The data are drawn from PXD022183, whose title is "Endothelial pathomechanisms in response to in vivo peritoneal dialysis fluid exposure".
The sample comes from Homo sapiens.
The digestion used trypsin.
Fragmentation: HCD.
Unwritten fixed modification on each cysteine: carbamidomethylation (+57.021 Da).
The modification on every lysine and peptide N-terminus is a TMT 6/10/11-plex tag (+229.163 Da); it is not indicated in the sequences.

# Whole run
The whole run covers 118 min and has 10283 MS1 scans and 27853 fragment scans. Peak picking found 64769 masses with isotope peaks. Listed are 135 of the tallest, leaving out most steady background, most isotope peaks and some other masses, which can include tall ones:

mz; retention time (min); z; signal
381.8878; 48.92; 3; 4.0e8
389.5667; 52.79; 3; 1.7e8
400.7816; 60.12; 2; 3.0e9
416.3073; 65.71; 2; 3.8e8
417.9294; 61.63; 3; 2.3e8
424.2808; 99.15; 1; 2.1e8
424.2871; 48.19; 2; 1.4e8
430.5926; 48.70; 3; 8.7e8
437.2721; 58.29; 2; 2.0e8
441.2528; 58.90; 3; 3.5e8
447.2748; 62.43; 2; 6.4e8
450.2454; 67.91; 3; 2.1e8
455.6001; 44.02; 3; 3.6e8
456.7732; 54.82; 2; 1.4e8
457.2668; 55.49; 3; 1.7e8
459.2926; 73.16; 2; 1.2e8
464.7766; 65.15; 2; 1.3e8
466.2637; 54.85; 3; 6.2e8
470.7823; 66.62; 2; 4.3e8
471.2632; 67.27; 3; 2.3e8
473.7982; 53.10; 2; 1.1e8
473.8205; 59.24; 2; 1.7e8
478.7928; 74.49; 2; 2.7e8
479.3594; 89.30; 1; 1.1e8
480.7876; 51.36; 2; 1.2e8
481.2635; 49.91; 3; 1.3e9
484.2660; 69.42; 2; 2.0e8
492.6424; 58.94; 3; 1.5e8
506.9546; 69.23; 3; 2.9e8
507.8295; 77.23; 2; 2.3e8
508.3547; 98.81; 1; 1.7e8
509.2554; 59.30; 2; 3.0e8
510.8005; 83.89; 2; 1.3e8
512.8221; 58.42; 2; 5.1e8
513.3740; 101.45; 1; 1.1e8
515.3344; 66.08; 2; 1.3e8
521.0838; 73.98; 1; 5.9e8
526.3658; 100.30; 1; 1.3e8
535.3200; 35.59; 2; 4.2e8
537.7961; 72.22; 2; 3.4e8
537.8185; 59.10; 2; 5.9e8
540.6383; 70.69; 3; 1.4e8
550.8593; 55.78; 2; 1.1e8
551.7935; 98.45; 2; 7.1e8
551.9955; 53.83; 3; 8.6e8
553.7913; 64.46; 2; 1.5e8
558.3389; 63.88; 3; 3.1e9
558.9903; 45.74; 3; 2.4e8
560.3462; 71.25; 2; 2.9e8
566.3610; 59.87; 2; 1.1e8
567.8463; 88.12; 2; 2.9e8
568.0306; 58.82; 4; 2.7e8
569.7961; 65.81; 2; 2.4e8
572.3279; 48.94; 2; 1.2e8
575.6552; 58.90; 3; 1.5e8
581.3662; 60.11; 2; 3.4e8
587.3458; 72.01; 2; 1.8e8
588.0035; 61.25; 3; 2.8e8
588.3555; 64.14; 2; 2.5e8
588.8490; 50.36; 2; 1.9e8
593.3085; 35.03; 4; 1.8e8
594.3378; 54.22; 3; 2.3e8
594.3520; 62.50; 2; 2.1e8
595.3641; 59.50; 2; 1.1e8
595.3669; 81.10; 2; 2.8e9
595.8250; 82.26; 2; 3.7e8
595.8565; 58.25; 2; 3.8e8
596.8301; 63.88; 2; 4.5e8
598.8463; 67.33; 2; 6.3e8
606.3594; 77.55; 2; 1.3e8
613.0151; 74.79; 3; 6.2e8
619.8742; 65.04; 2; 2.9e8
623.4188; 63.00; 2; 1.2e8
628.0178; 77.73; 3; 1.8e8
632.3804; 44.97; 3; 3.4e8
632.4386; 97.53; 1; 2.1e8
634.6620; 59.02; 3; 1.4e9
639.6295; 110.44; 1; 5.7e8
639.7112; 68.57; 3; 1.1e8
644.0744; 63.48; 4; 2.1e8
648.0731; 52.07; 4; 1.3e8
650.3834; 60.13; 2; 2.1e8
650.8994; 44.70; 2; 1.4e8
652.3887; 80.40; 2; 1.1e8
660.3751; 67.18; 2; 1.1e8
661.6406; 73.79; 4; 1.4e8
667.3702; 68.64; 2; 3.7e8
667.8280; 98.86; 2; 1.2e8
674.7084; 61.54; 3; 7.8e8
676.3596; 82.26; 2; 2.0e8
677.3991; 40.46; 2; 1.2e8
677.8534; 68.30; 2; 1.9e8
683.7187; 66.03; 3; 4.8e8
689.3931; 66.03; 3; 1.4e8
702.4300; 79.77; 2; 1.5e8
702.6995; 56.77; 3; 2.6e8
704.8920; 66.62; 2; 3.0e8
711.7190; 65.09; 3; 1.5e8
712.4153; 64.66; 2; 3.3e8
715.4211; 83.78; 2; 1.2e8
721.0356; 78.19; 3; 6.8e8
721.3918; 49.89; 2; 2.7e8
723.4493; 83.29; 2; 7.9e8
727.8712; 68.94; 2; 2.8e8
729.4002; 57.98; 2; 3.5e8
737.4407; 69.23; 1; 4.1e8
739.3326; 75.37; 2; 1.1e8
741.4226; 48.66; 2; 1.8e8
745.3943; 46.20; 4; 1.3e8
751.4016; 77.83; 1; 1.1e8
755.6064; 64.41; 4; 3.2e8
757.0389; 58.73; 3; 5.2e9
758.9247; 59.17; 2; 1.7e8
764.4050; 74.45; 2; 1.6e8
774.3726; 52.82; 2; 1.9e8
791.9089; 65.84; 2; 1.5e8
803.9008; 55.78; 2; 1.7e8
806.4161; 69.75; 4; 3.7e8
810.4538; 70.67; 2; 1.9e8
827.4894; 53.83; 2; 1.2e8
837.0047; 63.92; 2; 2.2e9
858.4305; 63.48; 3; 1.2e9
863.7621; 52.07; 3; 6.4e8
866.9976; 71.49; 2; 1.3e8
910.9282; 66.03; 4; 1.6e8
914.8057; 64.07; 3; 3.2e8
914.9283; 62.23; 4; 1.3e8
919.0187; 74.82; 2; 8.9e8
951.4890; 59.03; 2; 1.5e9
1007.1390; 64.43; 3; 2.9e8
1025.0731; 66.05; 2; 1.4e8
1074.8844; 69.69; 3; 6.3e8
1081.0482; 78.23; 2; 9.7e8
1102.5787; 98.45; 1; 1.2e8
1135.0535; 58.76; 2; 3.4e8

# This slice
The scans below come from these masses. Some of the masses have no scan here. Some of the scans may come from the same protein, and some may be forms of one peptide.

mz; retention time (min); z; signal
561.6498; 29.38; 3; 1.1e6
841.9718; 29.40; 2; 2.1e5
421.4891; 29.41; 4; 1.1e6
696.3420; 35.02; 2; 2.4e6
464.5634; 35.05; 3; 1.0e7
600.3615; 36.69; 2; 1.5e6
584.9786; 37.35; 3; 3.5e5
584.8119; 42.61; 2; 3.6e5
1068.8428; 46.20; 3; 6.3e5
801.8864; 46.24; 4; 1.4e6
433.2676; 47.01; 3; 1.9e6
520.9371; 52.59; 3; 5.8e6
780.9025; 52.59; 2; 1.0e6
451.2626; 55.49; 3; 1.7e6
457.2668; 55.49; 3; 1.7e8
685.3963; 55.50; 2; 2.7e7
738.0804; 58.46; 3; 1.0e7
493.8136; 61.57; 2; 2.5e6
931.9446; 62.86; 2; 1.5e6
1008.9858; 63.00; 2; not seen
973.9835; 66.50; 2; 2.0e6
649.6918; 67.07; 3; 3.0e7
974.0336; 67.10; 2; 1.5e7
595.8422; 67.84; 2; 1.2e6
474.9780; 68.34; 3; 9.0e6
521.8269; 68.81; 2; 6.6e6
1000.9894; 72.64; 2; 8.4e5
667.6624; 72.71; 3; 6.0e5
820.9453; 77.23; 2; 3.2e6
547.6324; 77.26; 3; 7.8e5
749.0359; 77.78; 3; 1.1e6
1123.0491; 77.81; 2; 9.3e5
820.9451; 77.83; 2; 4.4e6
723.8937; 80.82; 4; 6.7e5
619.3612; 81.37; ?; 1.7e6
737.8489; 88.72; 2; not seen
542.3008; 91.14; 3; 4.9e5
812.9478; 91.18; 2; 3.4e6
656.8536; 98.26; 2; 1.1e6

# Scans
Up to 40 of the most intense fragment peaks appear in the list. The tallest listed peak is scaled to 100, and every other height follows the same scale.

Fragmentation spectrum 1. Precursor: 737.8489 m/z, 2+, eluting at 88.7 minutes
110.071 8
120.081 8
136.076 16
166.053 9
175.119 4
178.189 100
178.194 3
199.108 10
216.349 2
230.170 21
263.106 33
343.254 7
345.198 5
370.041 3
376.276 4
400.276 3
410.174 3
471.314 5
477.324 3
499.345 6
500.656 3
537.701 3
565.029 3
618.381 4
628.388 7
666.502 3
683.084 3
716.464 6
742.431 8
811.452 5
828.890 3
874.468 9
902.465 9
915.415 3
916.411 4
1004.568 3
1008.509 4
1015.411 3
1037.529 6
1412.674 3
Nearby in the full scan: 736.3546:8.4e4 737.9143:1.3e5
Peak labels:
- 263.106: y2
- 230.170: whole tag
- 136.076: imm(Y)
- 199.108: y2-CH4SO
- 874.468: a6
- 902.465: b6
- 166.053: y1
- 120.081: imm(F)
- 742.431: b5
- 628.388: b4
- 343.254: b1
- 499.345: b3
- 410.174: y3
- 400.276: b2
Assignment: LGVENCYFPM[Oxidation] [95%]

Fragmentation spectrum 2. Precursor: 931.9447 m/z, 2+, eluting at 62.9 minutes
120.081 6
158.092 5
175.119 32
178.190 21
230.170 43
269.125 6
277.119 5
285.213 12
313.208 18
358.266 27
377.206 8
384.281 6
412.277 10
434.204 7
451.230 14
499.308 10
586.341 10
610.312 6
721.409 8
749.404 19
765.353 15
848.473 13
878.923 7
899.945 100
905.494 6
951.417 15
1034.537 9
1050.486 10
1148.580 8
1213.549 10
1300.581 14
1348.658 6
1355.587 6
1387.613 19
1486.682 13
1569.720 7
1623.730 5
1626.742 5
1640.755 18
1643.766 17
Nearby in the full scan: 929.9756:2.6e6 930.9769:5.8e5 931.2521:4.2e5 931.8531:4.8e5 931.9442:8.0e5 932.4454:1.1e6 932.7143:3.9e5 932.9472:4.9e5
Peak labels:
- 899.945: p-CH4SO 2+
- 230.170: whole tag
- 175.119: y1
- 749.404: b5-CH4SO
- 1387.613: y12
- 765.353: y6
- 951.417: y8
- 451.230: y3
- 1300.581: y11
- 848.473: b6-CH4SO
- 1486.682: y13
- 586.341: b4-CH4SO
- 1213.549: y10
- 499.308: b3-CH4SO
- 1050.486: y9
- 412.277: b2-CH4SO
- 1034.537: b8-CH4SO
- 377.206: b1
- 1148.580: b9-CH4SO
- 434.204: y3-NH3
- 120.081: imm(F)
- 905.494: b7-CH4SO
- 1348.658: b11-CH4SO
- 158.092: y1-NH3
Assignment: M[Oxidation]VSSYVGENAEFER [99%]

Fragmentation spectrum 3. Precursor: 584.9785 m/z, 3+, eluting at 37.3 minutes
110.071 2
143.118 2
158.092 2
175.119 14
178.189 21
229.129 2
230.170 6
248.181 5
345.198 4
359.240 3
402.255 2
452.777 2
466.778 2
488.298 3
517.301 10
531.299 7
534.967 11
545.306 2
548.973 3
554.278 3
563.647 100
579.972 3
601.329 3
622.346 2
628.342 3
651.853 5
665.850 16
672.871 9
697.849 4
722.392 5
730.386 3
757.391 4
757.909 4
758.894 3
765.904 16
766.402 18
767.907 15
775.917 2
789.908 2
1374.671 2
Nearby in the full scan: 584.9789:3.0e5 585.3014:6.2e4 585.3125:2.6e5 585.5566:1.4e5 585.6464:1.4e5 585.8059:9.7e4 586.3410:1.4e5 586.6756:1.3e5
Peak labels:
- 563.647: p-CH4SO 3+
- 175.119: y1
- 531.299: b5 2+
- 230.170: whole tag
- 345.198: b1
- 697.849: b8 2+
- 628.342: y6-CH4SO
- 359.240: y3
- 466.778: b4 2+
- 545.306: y5
- 402.255: b3 2+
- 158.092: y1-NH3
- 789.908: b10 2+
- 229.129: y2-NH3
Assignment: DTKEEM[Oxidation]GELAR [90%]

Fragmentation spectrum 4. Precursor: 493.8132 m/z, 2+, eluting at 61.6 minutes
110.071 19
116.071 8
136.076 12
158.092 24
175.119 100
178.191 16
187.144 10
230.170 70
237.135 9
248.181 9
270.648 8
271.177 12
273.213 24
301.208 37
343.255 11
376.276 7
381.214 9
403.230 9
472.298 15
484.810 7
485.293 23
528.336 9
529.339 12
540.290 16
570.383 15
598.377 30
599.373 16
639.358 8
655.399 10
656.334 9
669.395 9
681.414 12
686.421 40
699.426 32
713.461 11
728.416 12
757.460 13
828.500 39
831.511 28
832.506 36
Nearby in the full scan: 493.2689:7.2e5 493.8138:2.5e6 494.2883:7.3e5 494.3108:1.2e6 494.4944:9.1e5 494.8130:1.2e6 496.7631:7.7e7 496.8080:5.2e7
Peak labels:
- 175.119: y1
- 230.170: whole tag
- 686.421: y6
- 301.208: b1
- 699.426: b5
- 598.377: b4
- 273.213: a1
- 158.092: y1-NH3
- 485.293: b3
- 570.383: a4
- 271.177: y2-NH3
- 681.414: b5-H2O
- 669.395: y6-NH3
- 484.810: p-H2O 2+
Assignment: APSLTLR [95%]

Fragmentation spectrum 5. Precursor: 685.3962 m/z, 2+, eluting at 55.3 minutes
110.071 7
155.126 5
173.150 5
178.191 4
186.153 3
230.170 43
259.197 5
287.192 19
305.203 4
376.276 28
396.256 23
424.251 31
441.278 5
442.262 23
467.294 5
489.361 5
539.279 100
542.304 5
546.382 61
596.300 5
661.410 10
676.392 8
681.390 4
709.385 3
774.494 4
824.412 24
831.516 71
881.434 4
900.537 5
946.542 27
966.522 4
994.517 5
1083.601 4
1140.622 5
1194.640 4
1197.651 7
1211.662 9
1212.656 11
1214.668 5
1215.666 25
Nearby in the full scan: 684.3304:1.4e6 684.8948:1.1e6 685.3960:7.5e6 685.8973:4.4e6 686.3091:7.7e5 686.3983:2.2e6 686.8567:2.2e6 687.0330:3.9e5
Peak labels:
- 539.279: b3
- 831.516: y6
- 546.382: y3
- 230.170: whole tag
- 424.251: b2
- 376.276: y1
- 946.542: y7
- 824.412: b6
- 396.256: a2
- 287.192: b1
- 661.410: y4
- 676.392: p-H2O 2+
- 110.071: imm(H)
- 489.361: y2
- 542.304: y8 2+
- 596.300: b4
- 259.197: a1
- 994.517: b8
- 966.522: a8
- 681.390: a5
- 881.434: b7
- 774.494: y5
- 1083.601: y8
- 709.385: b5
Assignment: GHN[Deamidated]GLDGLK [99%]

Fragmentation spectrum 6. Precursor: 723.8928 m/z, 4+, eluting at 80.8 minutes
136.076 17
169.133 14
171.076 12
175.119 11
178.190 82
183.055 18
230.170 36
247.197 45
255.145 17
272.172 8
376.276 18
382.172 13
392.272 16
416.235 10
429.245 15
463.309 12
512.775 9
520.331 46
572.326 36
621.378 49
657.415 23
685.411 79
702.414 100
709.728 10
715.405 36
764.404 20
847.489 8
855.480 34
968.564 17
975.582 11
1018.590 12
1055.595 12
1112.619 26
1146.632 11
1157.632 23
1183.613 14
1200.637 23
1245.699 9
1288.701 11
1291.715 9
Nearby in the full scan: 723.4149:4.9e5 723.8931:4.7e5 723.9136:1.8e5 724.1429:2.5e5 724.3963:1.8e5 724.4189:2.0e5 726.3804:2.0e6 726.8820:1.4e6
Peak labels: none made
Assignment: unidentified

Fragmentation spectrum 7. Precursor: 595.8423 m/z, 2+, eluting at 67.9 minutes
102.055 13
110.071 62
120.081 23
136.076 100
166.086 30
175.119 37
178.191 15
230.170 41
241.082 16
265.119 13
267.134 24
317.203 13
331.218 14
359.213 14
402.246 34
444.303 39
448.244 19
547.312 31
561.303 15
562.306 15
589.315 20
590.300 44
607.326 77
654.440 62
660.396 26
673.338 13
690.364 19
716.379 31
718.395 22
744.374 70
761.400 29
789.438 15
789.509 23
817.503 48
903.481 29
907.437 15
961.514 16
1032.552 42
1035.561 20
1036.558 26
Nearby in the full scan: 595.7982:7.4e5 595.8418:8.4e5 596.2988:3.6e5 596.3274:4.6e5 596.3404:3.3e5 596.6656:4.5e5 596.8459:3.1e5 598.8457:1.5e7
Peak labels:
- 230.170: whole tag
- 175.119: y1
- 402.246: y4
- 547.312: b3
- 903.481: b7
- 660.396: b4
- 448.244: b2
- 789.438: b5
- 317.203: b1
- 102.055: imm(E)
Assignment: SMVLEGGIR [99%]

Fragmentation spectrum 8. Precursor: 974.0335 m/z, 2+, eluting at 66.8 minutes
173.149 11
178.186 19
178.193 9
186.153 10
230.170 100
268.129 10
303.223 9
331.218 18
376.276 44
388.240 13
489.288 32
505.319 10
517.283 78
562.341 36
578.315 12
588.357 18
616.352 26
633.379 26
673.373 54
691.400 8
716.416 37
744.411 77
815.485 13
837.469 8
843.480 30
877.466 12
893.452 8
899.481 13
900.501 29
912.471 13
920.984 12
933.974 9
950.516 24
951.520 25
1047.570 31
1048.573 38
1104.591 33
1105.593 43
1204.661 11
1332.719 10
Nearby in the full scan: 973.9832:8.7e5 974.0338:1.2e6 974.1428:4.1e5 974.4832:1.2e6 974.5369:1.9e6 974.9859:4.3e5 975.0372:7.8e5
Peak labels:
- 230.170: whole tag
- 517.283: b3
- 744.411: b6
- 673.373: b5
- 376.276: y1
- 1105.593: y9 isotope
- 1048.573: y8 isotope
- 716.416: a6
- 562.341: y3
- 1104.591: y9
- 489.288: a3
- 1047.570: y8
- 843.480: b7
- 900.501: b8
- 633.379: y4
- 616.352: b4
- 951.520: y7 isotope
- 950.516: y7
- 588.357: a4
- 331.218: b1
- 388.240: b2
- 815.485: a7
- 505.319: y2
- 268.129: internal-GPP[Oxidation]
- 303.223: a1
- 837.469: y6
Assignment: TGEVGAVGPP[Oxidation]GFAGEK [90%]

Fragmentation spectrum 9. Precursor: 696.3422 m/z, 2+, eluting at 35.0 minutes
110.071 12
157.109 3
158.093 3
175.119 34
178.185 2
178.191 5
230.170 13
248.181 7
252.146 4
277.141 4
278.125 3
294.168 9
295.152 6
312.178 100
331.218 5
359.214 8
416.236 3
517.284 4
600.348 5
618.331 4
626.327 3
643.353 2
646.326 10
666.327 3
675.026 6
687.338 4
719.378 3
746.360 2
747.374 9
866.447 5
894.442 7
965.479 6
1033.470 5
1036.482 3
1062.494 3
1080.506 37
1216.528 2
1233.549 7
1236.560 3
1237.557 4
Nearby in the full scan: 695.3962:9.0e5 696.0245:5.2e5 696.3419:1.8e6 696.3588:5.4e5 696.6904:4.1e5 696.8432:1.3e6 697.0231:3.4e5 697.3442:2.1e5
Peak labels:
- 312.178: y2
- 1080.506: b8
- 175.119: y1
- 230.170: whole tag
- 110.071: imm(H)
- 646.326: b4
- 294.168: y2-H2O
- 747.374: b5
- 359.214: b1
- 894.442: b6
- 295.152: y2-NH3
- 965.479: b7
- 331.218: a1
- 1033.470: y9
- 866.447: a6
- 517.284: b3
- 687.338: p-H2O 2+
- 618.331: a4
- 158.093: y1-NH3
- 1062.494: b8-H2O
- 416.236: b2
- 157.109: y1-H2O
- 719.378: a5
- 746.360: y6
Assignment: EGTETFADHR [99%]

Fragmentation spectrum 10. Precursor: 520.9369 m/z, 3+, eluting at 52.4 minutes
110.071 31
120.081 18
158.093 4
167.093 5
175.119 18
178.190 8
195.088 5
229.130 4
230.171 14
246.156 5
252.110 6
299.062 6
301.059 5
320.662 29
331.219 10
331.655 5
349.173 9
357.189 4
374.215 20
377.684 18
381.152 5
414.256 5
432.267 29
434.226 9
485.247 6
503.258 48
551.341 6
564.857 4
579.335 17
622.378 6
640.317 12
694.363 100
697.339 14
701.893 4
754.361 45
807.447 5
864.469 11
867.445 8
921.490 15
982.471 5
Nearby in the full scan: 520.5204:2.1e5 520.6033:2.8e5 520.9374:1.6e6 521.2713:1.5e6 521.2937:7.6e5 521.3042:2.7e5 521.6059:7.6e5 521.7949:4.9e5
Peak labels:
- 694.363: b4
- 503.258: y4
- 754.361: y7
- 110.071: imm(H)
- 432.267: b2
- 320.662: y5 2+
- 374.215: y3
- 120.081: imm(F)
- 175.119: y1
- 377.684: y7 2+
- 579.335: b3
- 921.490: b7
- 230.171: whole tag
- 697.339: y6
- 640.317: y5
- 864.469: b6
- 331.219: b1
- 349.173: y6 2+
- 434.226: y8 2+
- 867.445: y8
- 551.341: a3
- 252.110: internal-GGH
- 485.247: y4-H2O
- 246.156: y2
- 195.088: internal-GH
- 982.471: y9
- 807.447: b5
- 414.256: b2-H2O
- 381.152: internal-GGHE
- 167.093: internal-GH-CO
- 158.093: y1-NH3
- 357.189: y3-NH3
- 229.130: y2-NH3
Assignment: TTFDLGGHEQAR [99%]

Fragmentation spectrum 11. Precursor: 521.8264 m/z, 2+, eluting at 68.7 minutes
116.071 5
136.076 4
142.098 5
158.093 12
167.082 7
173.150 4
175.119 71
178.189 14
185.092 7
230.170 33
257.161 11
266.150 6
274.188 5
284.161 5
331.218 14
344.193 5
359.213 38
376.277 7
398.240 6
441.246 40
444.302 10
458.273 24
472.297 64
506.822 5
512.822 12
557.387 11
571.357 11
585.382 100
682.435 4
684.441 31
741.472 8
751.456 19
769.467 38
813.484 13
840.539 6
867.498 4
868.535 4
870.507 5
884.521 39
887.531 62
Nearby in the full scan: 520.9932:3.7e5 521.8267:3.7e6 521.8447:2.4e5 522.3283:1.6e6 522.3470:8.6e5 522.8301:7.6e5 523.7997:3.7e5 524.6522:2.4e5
Peak labels:
- 585.382: b3
- 175.119: y1
- 472.297: b2
- 441.246: y4-NH3
- 359.213: b1
- 769.467: b5
- 230.170: whole tag
- 684.441: y6
- 458.273: y4
- 751.456: b5-H2O
- 331.218: a1
- 158.093: y1-NH3
- 512.822: p-H2O 2+
- 557.387: a3
- 571.357: y5
- 257.161: y2-NH3
- 444.302: a2
- 741.472: a5
- 167.082: internal-PS-H2O
- 185.092: internal-PS
- 266.150: internal-PSV-H2O
- 840.539: a6
- 344.193: y3-NH3
- 284.161: internal-PSV
- 274.188: y2
- 868.535: b6
- 682.435: b4
Assignment: ELLPSVR [99%]

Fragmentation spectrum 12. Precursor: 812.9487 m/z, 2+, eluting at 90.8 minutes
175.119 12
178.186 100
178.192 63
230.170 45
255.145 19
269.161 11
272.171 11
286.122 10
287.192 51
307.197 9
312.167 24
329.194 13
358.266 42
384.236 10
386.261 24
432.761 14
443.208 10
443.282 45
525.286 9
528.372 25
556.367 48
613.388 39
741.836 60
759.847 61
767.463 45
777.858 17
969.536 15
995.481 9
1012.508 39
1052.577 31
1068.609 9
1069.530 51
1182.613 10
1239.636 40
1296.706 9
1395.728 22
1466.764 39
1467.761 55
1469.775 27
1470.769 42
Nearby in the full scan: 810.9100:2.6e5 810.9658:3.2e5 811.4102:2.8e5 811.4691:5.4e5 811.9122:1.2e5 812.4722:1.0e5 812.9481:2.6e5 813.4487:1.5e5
Peak labels:
- 287.192: b1
- 1069.530: y11
- 556.367: b4
- 443.282: b3
- 767.463: b7
- 230.170: whole tag
- 358.266: a2
- 1239.636: y13
- 1012.508: y10
- 613.388: b5
- 1052.577: b10
- 528.372: a4
- 312.167: y3-NH3
- 386.261: b2
- 255.145: y2-NH3
- 329.194: y3
- 175.119: y1
- 272.171: y2
- 1182.613: y12
- 443.208: y4-NH3
- 286.122: internal-GPM
- 1296.706: b12
- 995.481: y10-NH3
Assignment: GVGLGPGPMGLMGPR [99%]

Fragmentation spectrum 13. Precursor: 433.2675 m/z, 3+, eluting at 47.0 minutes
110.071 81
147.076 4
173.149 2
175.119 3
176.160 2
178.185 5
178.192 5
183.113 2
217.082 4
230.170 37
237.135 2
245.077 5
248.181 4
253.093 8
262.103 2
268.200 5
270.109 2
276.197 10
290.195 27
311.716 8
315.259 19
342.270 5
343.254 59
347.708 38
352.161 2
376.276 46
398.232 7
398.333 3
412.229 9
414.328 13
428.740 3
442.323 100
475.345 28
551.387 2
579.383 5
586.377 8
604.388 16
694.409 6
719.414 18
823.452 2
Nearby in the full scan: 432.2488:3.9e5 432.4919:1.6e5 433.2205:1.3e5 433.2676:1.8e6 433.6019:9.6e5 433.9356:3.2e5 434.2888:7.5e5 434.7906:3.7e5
Peak labels:
- 442.323: b2
- 110.071: imm(H)
- 343.254: b1
- 376.276: y1
- 347.708: b4 2+
- 230.170: whole tag
- 475.345: y2
- 290.195: b3 2+
- 315.259: a1
- 719.414: y4
- 604.388: y3
- 414.328: a2
- 412.229: b5 2+
- 253.093: internal-HD
- 586.377: y3-H2O
- 694.409: b4
- 579.383: b3
- 245.077: internal-DE
- 217.082: internal-DE-CO
- 428.740: y5 2+
- 551.387: a3
- 237.135: internal-VH
- 823.452: b5
- 352.161: internal-VHD
Assignment: IVHDEVK [99%]

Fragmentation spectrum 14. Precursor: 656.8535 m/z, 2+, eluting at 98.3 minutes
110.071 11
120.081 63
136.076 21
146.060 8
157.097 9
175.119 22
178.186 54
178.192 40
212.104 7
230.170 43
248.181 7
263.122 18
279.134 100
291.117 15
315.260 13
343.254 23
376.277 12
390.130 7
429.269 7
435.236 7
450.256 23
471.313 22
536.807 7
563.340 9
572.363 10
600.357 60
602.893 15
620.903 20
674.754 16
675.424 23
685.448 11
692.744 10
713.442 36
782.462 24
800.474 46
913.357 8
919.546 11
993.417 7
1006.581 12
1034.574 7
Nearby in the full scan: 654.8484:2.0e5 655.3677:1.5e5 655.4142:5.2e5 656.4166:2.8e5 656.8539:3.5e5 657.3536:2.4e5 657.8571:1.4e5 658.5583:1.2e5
Peak labels:
- 279.134: y2
- 120.081: imm(F)
- 600.357: b3
- 800.474: b5
- 230.170: whole tag
- 713.442: b4
- 782.462: b5-H2O
- 343.254: b1
- 471.313: b2
- 136.076: imm(Y)
- 315.260: a1
- 1006.581: a7
- 685.448: a4
- 572.363: a3
- 1034.574: b7
Assignment: IQELSFSPY [99%]

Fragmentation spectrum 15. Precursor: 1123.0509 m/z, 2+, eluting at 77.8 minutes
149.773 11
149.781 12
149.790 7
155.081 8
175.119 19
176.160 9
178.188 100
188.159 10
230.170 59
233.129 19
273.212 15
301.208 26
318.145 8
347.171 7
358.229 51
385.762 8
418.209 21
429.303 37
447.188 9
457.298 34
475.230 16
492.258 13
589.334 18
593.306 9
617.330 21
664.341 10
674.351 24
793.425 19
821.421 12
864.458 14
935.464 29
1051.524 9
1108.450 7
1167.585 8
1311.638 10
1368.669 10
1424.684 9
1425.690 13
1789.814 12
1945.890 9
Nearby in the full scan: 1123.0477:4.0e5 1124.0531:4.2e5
Peak labels:
- 230.170: whole tag
- 358.229: b2
- 429.303: a3
- 457.298: b3
- 935.464: b8
- 301.208: b1
- 674.351: b5
- 617.330: b4
- 418.209: y3-NH3
- 793.425: a6
- 175.119: y1
- 589.334: a4
- 475.230: y4-NH3
- 273.212: a1
- 864.458: y8
- 492.258: y4
- 1425.690: y14 isotope
- 821.421: b6
- 664.341: y6
- 1424.684: y14
- 593.306: y5
- 447.188: internal-PYGE
- 318.145: internal-GPY
- 155.081: internal-GP
Assignment: AGVCGFGGPYGETVATGPYR [99%]

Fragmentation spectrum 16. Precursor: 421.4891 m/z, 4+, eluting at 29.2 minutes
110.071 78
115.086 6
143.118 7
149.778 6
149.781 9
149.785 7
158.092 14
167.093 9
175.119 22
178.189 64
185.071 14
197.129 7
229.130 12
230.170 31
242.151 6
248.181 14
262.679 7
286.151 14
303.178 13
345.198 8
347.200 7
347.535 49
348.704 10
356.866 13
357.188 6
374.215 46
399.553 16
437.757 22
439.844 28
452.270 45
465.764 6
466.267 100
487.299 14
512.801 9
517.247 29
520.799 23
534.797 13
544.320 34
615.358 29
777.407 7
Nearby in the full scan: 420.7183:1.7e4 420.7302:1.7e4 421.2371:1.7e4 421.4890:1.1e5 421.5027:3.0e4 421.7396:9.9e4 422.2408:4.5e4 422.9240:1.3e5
Peak labels:
- 466.267: b5 2+
- 110.071: imm(H)
- 374.215: y4
- 544.320: y6
- 230.170: whole tag
- 517.247: b3
- 615.358: y7
- 437.757: b4 2+
- 175.119: y1
- 399.553: b8 3+
- 487.299: y5
- 158.092: y1-NH3
- 286.151: y3-NH3
- 303.178: y3
- 356.866: b6 3+
- 534.797: b6 2+
- 229.130: y2-NH3
- 345.198: b1
- 242.151: internal-AGL
- 357.188: y4-NH3
Assignment: N[Deamidated]GDKGHAGLAGAR [99%]

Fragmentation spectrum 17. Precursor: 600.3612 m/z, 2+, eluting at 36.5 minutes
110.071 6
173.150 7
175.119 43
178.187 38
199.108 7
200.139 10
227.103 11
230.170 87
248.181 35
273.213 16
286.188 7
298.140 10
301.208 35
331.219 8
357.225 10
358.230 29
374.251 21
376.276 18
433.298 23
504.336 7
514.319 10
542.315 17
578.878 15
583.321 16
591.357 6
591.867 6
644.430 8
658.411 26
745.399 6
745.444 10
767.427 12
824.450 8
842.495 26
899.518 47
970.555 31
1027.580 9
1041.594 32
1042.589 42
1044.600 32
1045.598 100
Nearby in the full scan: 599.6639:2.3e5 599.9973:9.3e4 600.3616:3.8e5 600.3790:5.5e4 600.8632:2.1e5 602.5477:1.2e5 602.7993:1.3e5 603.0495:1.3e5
Peak labels:
- 230.170: whole tag
- 899.518: y8
- 301.208: b1
- 358.230: b2
- 658.411: y5
- 842.495: y7
- 433.298: y2
- 376.276: y1
- 542.315: b4
- 273.213: a1
- 767.427: b7
- 745.444: y6
- 514.319: a4
- 824.450: b8
- 504.336: y3
- 591.357: p-H2O 2+
Assignment: AGPSGPAGK [99%]

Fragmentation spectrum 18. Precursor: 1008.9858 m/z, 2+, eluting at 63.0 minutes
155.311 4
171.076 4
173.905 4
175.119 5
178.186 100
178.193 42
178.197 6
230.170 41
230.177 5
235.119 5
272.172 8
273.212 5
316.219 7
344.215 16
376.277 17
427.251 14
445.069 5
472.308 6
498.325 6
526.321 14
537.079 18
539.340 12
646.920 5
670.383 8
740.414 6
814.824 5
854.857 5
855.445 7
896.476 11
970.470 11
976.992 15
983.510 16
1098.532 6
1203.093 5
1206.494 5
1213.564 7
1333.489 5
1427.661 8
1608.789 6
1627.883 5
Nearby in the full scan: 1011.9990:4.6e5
Peak labels:
- 230.170: whole tag
- 376.277: y1
- 983.510: y6
- 344.215: b1
- 976.992: p-CH4SO 2+
- 526.321: b3-CH4SO
- 427.251: b2-CH4SO
- 539.340: y2
- 896.476: y5
- 970.470: b7-CH4SO
- 670.383: y3
- 1427.661: y10
- 316.219: a1
- 855.445: b6-CH4SO
- 1213.564: y8
- 740.414: b5-CH4SO
- 1098.532: y7
Assignment: NM[Oxidation]VVDDDSPEMYK [99%]

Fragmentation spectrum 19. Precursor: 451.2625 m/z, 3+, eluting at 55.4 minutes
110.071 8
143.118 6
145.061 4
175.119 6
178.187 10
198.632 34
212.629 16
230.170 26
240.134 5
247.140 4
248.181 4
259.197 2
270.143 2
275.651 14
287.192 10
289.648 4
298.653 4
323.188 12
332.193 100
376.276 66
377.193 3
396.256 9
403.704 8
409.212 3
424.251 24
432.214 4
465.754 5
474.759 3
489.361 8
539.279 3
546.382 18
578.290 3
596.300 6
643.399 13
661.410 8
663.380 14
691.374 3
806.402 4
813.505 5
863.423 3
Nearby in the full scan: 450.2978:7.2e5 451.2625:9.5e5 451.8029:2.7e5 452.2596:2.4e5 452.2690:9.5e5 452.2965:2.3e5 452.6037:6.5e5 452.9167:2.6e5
Compared with scan 5, the neutral mass is about 18.01 Da lighter. Shared peaks include scan 5's b1, b2, y1, y2, y3 and y4. Moved by the same mass: scan 5's b4 to 578.290, b5 to 691.374, b6 to 806.402, b7 to 863.423.
Peak labels:
- 376.276: y1
- 230.170: whole tag
- 424.251: b2
- 546.382: y3
- 212.629: b2 2+
- 663.380: a5
- 643.399: y4-H2O
- 287.192: b1
- 396.256: a2
- 110.071: imm(H)
- 489.361: y2
- 661.410: y4
- 403.704: b6 2+
- 813.505: y6-H2O
- 806.402: b6
- 432.214: b7 2+
- 289.648: b4 2+
- 578.290: b4
- 691.374: b5
- 863.423: b7
- 259.197: a1
Assignment: GHN[Ammonia-loss]GLDGLK [75%]

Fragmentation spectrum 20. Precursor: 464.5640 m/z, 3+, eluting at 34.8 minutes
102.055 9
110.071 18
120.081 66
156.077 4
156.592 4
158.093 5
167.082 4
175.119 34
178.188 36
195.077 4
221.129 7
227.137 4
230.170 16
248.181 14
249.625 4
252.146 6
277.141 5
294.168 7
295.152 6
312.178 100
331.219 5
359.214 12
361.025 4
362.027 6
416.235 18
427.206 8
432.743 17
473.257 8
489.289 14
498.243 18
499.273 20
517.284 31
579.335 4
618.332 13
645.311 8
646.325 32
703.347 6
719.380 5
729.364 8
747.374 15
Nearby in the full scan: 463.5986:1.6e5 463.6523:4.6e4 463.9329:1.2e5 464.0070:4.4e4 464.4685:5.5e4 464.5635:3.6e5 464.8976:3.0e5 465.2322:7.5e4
The same neutral mass as scan 9, at another charge and at about the same time. The peaks in common include scan 9's b1, b2, b3, b4, b5, y1 and y2.
Peak labels:
- 312.178: y2
- 120.081: imm(F)
- 175.119: y1
- 646.325: b4
- 517.284: b3
- 499.273: b3-H2O
- 416.235: b2
- 110.071: imm(H)
- 498.243: y4
- 230.170: whole tag
- 747.374: b5
- 489.289: a3
- 618.332: a4
- 359.214: b1
- 102.055: imm(E)
- 729.364: b5-H2O
- 427.206: y3
- 645.311: y5
- 294.168: y2-H2O
- 295.152: y2-NH3
- 158.093: y1-NH3
- 719.380: a5
- 331.219: a1
- 249.625: y4 2+
- 156.592: y2 2+
Assignment: EGTETFADHR [99%]

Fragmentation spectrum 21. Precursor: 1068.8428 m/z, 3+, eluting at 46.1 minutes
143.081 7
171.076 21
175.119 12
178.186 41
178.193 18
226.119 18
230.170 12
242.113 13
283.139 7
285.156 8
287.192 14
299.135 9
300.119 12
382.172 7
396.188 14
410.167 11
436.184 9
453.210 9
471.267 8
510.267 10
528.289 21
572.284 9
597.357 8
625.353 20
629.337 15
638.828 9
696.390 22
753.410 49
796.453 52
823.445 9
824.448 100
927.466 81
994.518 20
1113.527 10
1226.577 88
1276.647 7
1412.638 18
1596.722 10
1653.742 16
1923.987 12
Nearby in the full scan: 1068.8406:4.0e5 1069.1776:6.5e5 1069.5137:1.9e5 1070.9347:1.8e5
Peak labels:
- 824.448: b8
- 1226.577: y13
- 927.466: y10
- 796.453: a8
- 753.410: b7
- 696.390: b6
- 528.289: y6
- 171.076: internal-P[Oxidation]G
- 625.353: b5
- 994.518: b10
- 1412.638: y15
- 226.119: internal-PQ
- 1653.742: y18
- 629.337: y7
- 396.188: internal-P[Oxidation]GPQ
- 287.192: b1
- 242.113: internal-P[Oxidation]GA
- 175.119: y1
- 230.170: whole tag
- 300.119: internal-GEP[Oxidation]
- 1113.527: y12
- 1596.722: y17
- 299.135: internal-QGP[Oxidation]
- 453.210: internal-P[Oxidation]GPQG
- 597.357: a5
- 471.267: y5
- 1276.647: b13
- 283.139: internal-GPQ
- 143.081: internal-AA
Assignment: GPP[Oxidation]GAAGAP[Oxidation]GPQGFQGP[Oxidation]AGEP[Oxidation]GEP[Oxidation]GQTGPAGAR [70%]

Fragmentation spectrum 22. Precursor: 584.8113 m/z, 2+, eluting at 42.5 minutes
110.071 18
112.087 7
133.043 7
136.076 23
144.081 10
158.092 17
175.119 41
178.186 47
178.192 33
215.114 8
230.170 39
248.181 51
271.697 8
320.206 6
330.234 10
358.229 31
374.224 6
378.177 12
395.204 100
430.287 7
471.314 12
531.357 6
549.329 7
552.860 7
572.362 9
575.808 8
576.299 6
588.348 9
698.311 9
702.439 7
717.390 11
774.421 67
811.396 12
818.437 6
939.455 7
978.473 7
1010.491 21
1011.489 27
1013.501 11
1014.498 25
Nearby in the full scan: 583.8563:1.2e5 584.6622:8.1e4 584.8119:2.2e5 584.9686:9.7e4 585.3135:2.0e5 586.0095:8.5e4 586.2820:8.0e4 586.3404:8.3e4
Peak labels:
- 395.204: y3
- 774.421: b5
- 175.119: y1
- 230.170: whole tag
- 358.229: b1
- 136.076: imm(Y)
- 158.092: y1-NH3
- 811.396: y7
- 471.314: b2
- 378.177: y3-NH3
- 330.234: a1
- 698.311: y6
- 572.362: b3
- 575.808: p-H2O 2+
- 215.114: y2-NH3
- 112.087: imm(R-NH3)
- 576.299: p-NH3 2+
Assignment: QLTSDYGR [98%]

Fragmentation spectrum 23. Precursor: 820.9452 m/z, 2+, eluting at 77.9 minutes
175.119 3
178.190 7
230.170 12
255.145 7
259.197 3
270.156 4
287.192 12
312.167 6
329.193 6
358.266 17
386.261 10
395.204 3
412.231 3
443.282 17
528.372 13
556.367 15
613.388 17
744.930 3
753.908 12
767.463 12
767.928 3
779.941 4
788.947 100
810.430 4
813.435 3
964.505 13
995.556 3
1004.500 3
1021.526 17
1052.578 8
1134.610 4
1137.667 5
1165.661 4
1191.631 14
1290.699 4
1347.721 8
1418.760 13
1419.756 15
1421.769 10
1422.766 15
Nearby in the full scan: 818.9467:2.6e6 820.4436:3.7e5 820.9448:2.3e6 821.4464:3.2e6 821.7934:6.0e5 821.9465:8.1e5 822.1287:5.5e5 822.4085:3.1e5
Relative to scan 12, the neutral mass is about 15.99 Da heavier. The peaks in common include scan 12's b2, b3, b4, b5, b7, b10, y1 and y3.
Peak labels:
- 788.947: p-CH4SO 2+
- 613.388: b5
- 443.282: b3
- 358.266: a2
- 1021.526: y11-CH4SO
- 556.367: b4
- 1191.631: y13-CH4SO
- 528.372: a4
- 964.505: y10-CH4SO
- 287.192: b1
- 230.170: whole tag
- 767.463: b7
- 386.261: b2
- 1052.578: b10
- 255.145: y2-NH3
- 329.193: y3
- 312.167: y3-NH3
- 1137.667: a11
- 1165.661: b11
- 1290.699: y14-CH4SO
- 1134.610: y12-CH4SO
- 810.430: y8-CH4SO
- 995.556: b9
- 412.231: y4-CH4SO
- 175.119: y1
- 259.197: a1
Assignment: GVGLGPGPMGLM[Oxidation]GPR [99%]

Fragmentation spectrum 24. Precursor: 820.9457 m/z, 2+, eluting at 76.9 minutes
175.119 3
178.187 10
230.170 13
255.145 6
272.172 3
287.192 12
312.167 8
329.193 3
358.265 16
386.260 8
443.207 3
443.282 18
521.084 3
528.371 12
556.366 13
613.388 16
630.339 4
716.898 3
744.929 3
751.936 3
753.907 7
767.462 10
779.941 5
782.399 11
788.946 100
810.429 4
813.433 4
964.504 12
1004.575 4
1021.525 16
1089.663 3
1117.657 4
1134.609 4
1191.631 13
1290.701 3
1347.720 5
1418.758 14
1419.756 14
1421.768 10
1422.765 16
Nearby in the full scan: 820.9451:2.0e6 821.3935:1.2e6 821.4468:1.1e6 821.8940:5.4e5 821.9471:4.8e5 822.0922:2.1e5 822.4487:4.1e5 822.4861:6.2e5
The same precursor as scan 23. A modification may sit on another residue here, which would move the fragments between the two sites. The peaks in common include scan 23's b1, b2, b3, b4, b5, b7, y1 and y3.
Peak labels:
- 788.946: p-CH4SO 2+
- 443.282: b3
- 1021.525: y11-CH4SO
- 358.265: a2
- 613.388: b5
- 556.366: b4
- 1191.631: y13-CH4SO
- 230.170: whole tag
- 287.192: b1
- 528.371: a4
- 964.504: y10-CH4SO
- 767.462: b7
- 386.260: b2
- 312.167: y3-NH3
- 255.145: y2-NH3
- 630.339: y6
- 810.429: y8-CH4SO
- 1004.575: b10-CH4SO
- 1134.609: y12-CH4SO
- 1117.657: b11-CH4SO
- 1290.701: y14-CH4SO
- 329.193: y3
- 443.207: y4-NH3
- 272.172: y2
- 175.119: y1
Assignment: GVGLGPGPM[Oxidation]GLMGPR [99%]

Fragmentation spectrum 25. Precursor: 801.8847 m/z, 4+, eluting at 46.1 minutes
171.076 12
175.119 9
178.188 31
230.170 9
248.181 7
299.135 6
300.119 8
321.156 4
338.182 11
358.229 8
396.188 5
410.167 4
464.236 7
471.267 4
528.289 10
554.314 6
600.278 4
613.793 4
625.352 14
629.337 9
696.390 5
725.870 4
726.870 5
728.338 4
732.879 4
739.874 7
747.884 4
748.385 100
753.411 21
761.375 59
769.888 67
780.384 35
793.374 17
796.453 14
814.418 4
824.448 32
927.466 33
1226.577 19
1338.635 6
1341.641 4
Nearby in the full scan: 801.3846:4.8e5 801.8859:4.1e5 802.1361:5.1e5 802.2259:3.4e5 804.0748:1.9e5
Peak labels:
- 927.466: y10
- 824.448: b8
- 753.411: b7
- 1226.577: y13
- 796.453: a8
- 625.352: b5
- 528.289: y6
- 230.170: whole tag
- 629.337: y7
- 175.119: y1
- 300.119: internal-GEP[Oxidation]
- 464.236: y10 2+
- 554.314: b4
- 299.135: internal-GP[Oxidation]Q
- 696.390: b6
- 814.418: y9
- 471.267: y5
- 613.793: y13 2+
Assignment: GPP[Oxidation]GAAGAP[Oxidation]GP[Oxidation]QGFQGPAGEP[Oxidation]GEP[Oxidation]GQTGPAGAR [20%]; alternatively GPP[Oxidation]GAAGAP[Oxidation]GPQGFQGP[Oxidation]AGEP[Oxidation]GEP[Oxidation]GQTGPAGAR [20%]
Same sequence; the site is what is uncertain.

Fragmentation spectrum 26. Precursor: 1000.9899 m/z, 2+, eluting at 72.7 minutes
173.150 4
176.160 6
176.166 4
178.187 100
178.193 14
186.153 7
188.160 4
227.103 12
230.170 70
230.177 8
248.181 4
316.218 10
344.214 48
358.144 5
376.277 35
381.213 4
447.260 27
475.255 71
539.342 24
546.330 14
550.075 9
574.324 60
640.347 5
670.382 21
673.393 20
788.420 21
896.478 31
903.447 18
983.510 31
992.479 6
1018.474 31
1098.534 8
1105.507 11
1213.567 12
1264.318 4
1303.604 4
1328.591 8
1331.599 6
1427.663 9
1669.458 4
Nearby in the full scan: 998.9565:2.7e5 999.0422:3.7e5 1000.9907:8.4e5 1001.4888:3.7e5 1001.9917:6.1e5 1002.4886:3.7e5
Relative to scan 18, the neutral mass is about 15.99 Da lighter. The peaks in common include that scan's y1, y2, y3, y5, y6, y7, y8 and y10.
Peak labels:
- 475.255: b2
- 230.170: whole tag
- 574.324: b3
- 344.214: b1
- 376.277: y1
- 896.478: y5
- 1018.474: b7
- 983.510: y6
- 447.260: a2
- 539.342: y2
- 788.420: b5
- 670.382: y3
- 673.393: b4
- 903.447: b6
- 546.330: a3
- 1213.567: y8
- 227.103: internal-PE
- 1105.507: b8
- 316.218: a1
- 1427.663: y10
- 1098.534: y7
- 1328.591: y9
- 992.479: p-NH3 2+
- 1331.599: b10
- 358.144: internal-PEM
- 1303.604: a10
Assignment: NMVVDDDSPEMYK [99%]

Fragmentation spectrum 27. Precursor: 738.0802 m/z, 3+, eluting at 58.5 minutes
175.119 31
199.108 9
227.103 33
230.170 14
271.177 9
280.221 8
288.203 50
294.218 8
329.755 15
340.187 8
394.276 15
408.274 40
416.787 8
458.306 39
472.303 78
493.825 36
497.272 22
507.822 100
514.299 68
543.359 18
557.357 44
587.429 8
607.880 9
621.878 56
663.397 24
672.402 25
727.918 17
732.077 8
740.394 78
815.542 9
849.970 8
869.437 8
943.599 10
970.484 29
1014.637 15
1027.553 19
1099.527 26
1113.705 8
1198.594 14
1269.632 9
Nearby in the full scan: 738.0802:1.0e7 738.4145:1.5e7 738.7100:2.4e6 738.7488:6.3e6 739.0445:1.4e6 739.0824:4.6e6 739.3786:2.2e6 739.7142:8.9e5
Peak labels:
- 507.822: b5 2+
- 472.303: b4 2+
- 740.394: y6
- 514.299: y4
- 621.878: b7 2+
- 288.203: y2
- 557.357: b6 2+
- 408.274: b3 2+
- 227.103: internal-EP
- 175.119: y1
- 970.484: y8
- 1099.527: y9
- 672.402: b8 2+
- 663.397: b8-H2O 2+
- 497.272: y4-NH3
- 727.918: b9-H2O 2+
- 1014.637: b5
- 1198.594: y10
- 230.170: whole tag
- 943.599: b4
- 815.542: b3
- 1269.632: y11
- 271.177: y2-NH3
- 199.108: internal-EP-CO
- 869.437: y7
- 294.218: b1 2+
- 1113.705: b6
- 849.970: b11 2+
- 587.429: b1
- 732.077: p-H2O 3+
- 340.187: internal-PEL
Assignment: KVEQAVETEPEPELR [99%]

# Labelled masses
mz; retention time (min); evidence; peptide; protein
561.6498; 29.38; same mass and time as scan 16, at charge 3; N[Deamidated]GDKGHAGLAGAR; COL1A2
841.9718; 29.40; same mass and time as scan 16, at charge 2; N[Deamidated]GDKGHAGLAGAR; COL1A2
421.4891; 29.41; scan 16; N[Deamidated]GDKGHAGLAGAR; COL1A2
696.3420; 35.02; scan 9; EGTETFADHR; TLN1
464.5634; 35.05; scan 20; EGTETFADHR; TLN1
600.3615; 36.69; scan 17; AGPSGPAGK; COL1A2
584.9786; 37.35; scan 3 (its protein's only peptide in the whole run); DTKEEM[Oxidation]GELAR; MYO18A (rests on one peptide)
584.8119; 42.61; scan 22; QLTSDYGR; TLN1
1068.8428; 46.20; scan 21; GPP[Oxidation]GAAGAP[Oxidation]GPQGFQGP[Oxidation]AGEP[Oxidation]GEP[Oxidation]GQTGPAGAR (uncertain); COL1A2, if the peptide is right
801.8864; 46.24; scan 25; GPP[Oxidation]GAAGAP[Oxidation]GP[Oxidation]QGFQGPAGEP[Oxidation]GEP[Oxidation]GQTGPAGAR (only a guess); COL1A2, if the peptide is right
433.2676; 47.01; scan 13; IVHDEVK; PSMA3
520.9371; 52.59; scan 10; TTFDLGGHEQAR; SAR1A
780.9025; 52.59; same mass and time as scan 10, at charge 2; TTFDLGGHEQAR; SAR1A
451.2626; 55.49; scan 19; GHN[Ammonia-loss]GLDGLK (uncertain); COL1A2, if the peptide is right
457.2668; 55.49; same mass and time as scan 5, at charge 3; GHN[Deamidated]GLDGLK; COL1A2
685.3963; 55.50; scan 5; GHN[Deamidated]GLDGLK; COL1A2
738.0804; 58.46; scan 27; KVEQAVETEPEPELR; APOE
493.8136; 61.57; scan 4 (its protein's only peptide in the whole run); APSLTLR; TLCD3A (rests on one peptide)
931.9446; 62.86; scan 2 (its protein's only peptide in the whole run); M[Oxidation]VSSYVGENAEFER; OXCT1 (rests on one peptide)
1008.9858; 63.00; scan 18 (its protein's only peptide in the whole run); NM[Oxidation]VVDDDSPEMYK; NEXN (rests on one peptide)
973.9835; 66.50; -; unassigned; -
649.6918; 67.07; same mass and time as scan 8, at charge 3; TGEVGAVGPP[Oxidation]GFAGEK; COL1A2
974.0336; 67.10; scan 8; TGEVGAVGPP[Oxidation]GFAGEK; COL1A2
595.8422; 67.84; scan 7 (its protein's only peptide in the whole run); SMVLEGGIR; SLC25A23 (rests on one peptide)
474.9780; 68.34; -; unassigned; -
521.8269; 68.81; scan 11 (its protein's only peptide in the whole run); ELLPSVR; AIFM2 (rests on one peptide)
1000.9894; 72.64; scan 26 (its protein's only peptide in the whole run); NMVVDDDSPEMYK; NEXN (rests on one peptide)
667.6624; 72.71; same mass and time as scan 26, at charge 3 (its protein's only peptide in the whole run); NMVVDDDSPEMYK; NEXN (rests on one peptide)
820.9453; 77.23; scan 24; GVGLGPGPM[Oxidation]GLMGPR; COL1A2
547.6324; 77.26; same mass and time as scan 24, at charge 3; GVGLGPGPM[Oxidation]GLMGPR; COL1A2
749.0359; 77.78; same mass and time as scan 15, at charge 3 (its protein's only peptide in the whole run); AGVCGFGGPYGETVATGPYR; FAM120A (rests on one peptide)
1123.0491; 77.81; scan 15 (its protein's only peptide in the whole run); AGVCGFGGPYGETVATGPYR; FAM120A (rests on one peptide)
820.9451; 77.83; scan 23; GVGLGPGPMGLM[Oxidation]GPR; COL1A2
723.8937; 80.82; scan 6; unassigned; -
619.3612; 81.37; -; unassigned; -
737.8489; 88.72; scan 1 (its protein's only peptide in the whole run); LGVENCYFPM[Oxidation]; EPRS1 (rests on one peptide)
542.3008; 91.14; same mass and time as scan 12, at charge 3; GVGLGPGPMGLMGPR; COL1A2
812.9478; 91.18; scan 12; GVGLGPGPMGLMGPR; COL1A2
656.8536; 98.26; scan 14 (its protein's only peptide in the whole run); IQELSFSPY; HTT (rests on one peptide)

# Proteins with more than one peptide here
- Scans 5, 8, 12, 16, 17, 23 and 24: 5 peptides of Collagen alpha-2(I) chain (COL1A2, P08123). These scans cover residues 85-99, 181-189, 507-519, 831-846 and 1056-1064 of its 1366 residues. Scans 19, 21 and 25 may belong here too.
- Scans 9, 20 and 22: 2 peptides of Talin-1 (TLN1, Q9Y490). These scans cover residues 1888-1895 and 2007-2016 of its 2541 residues.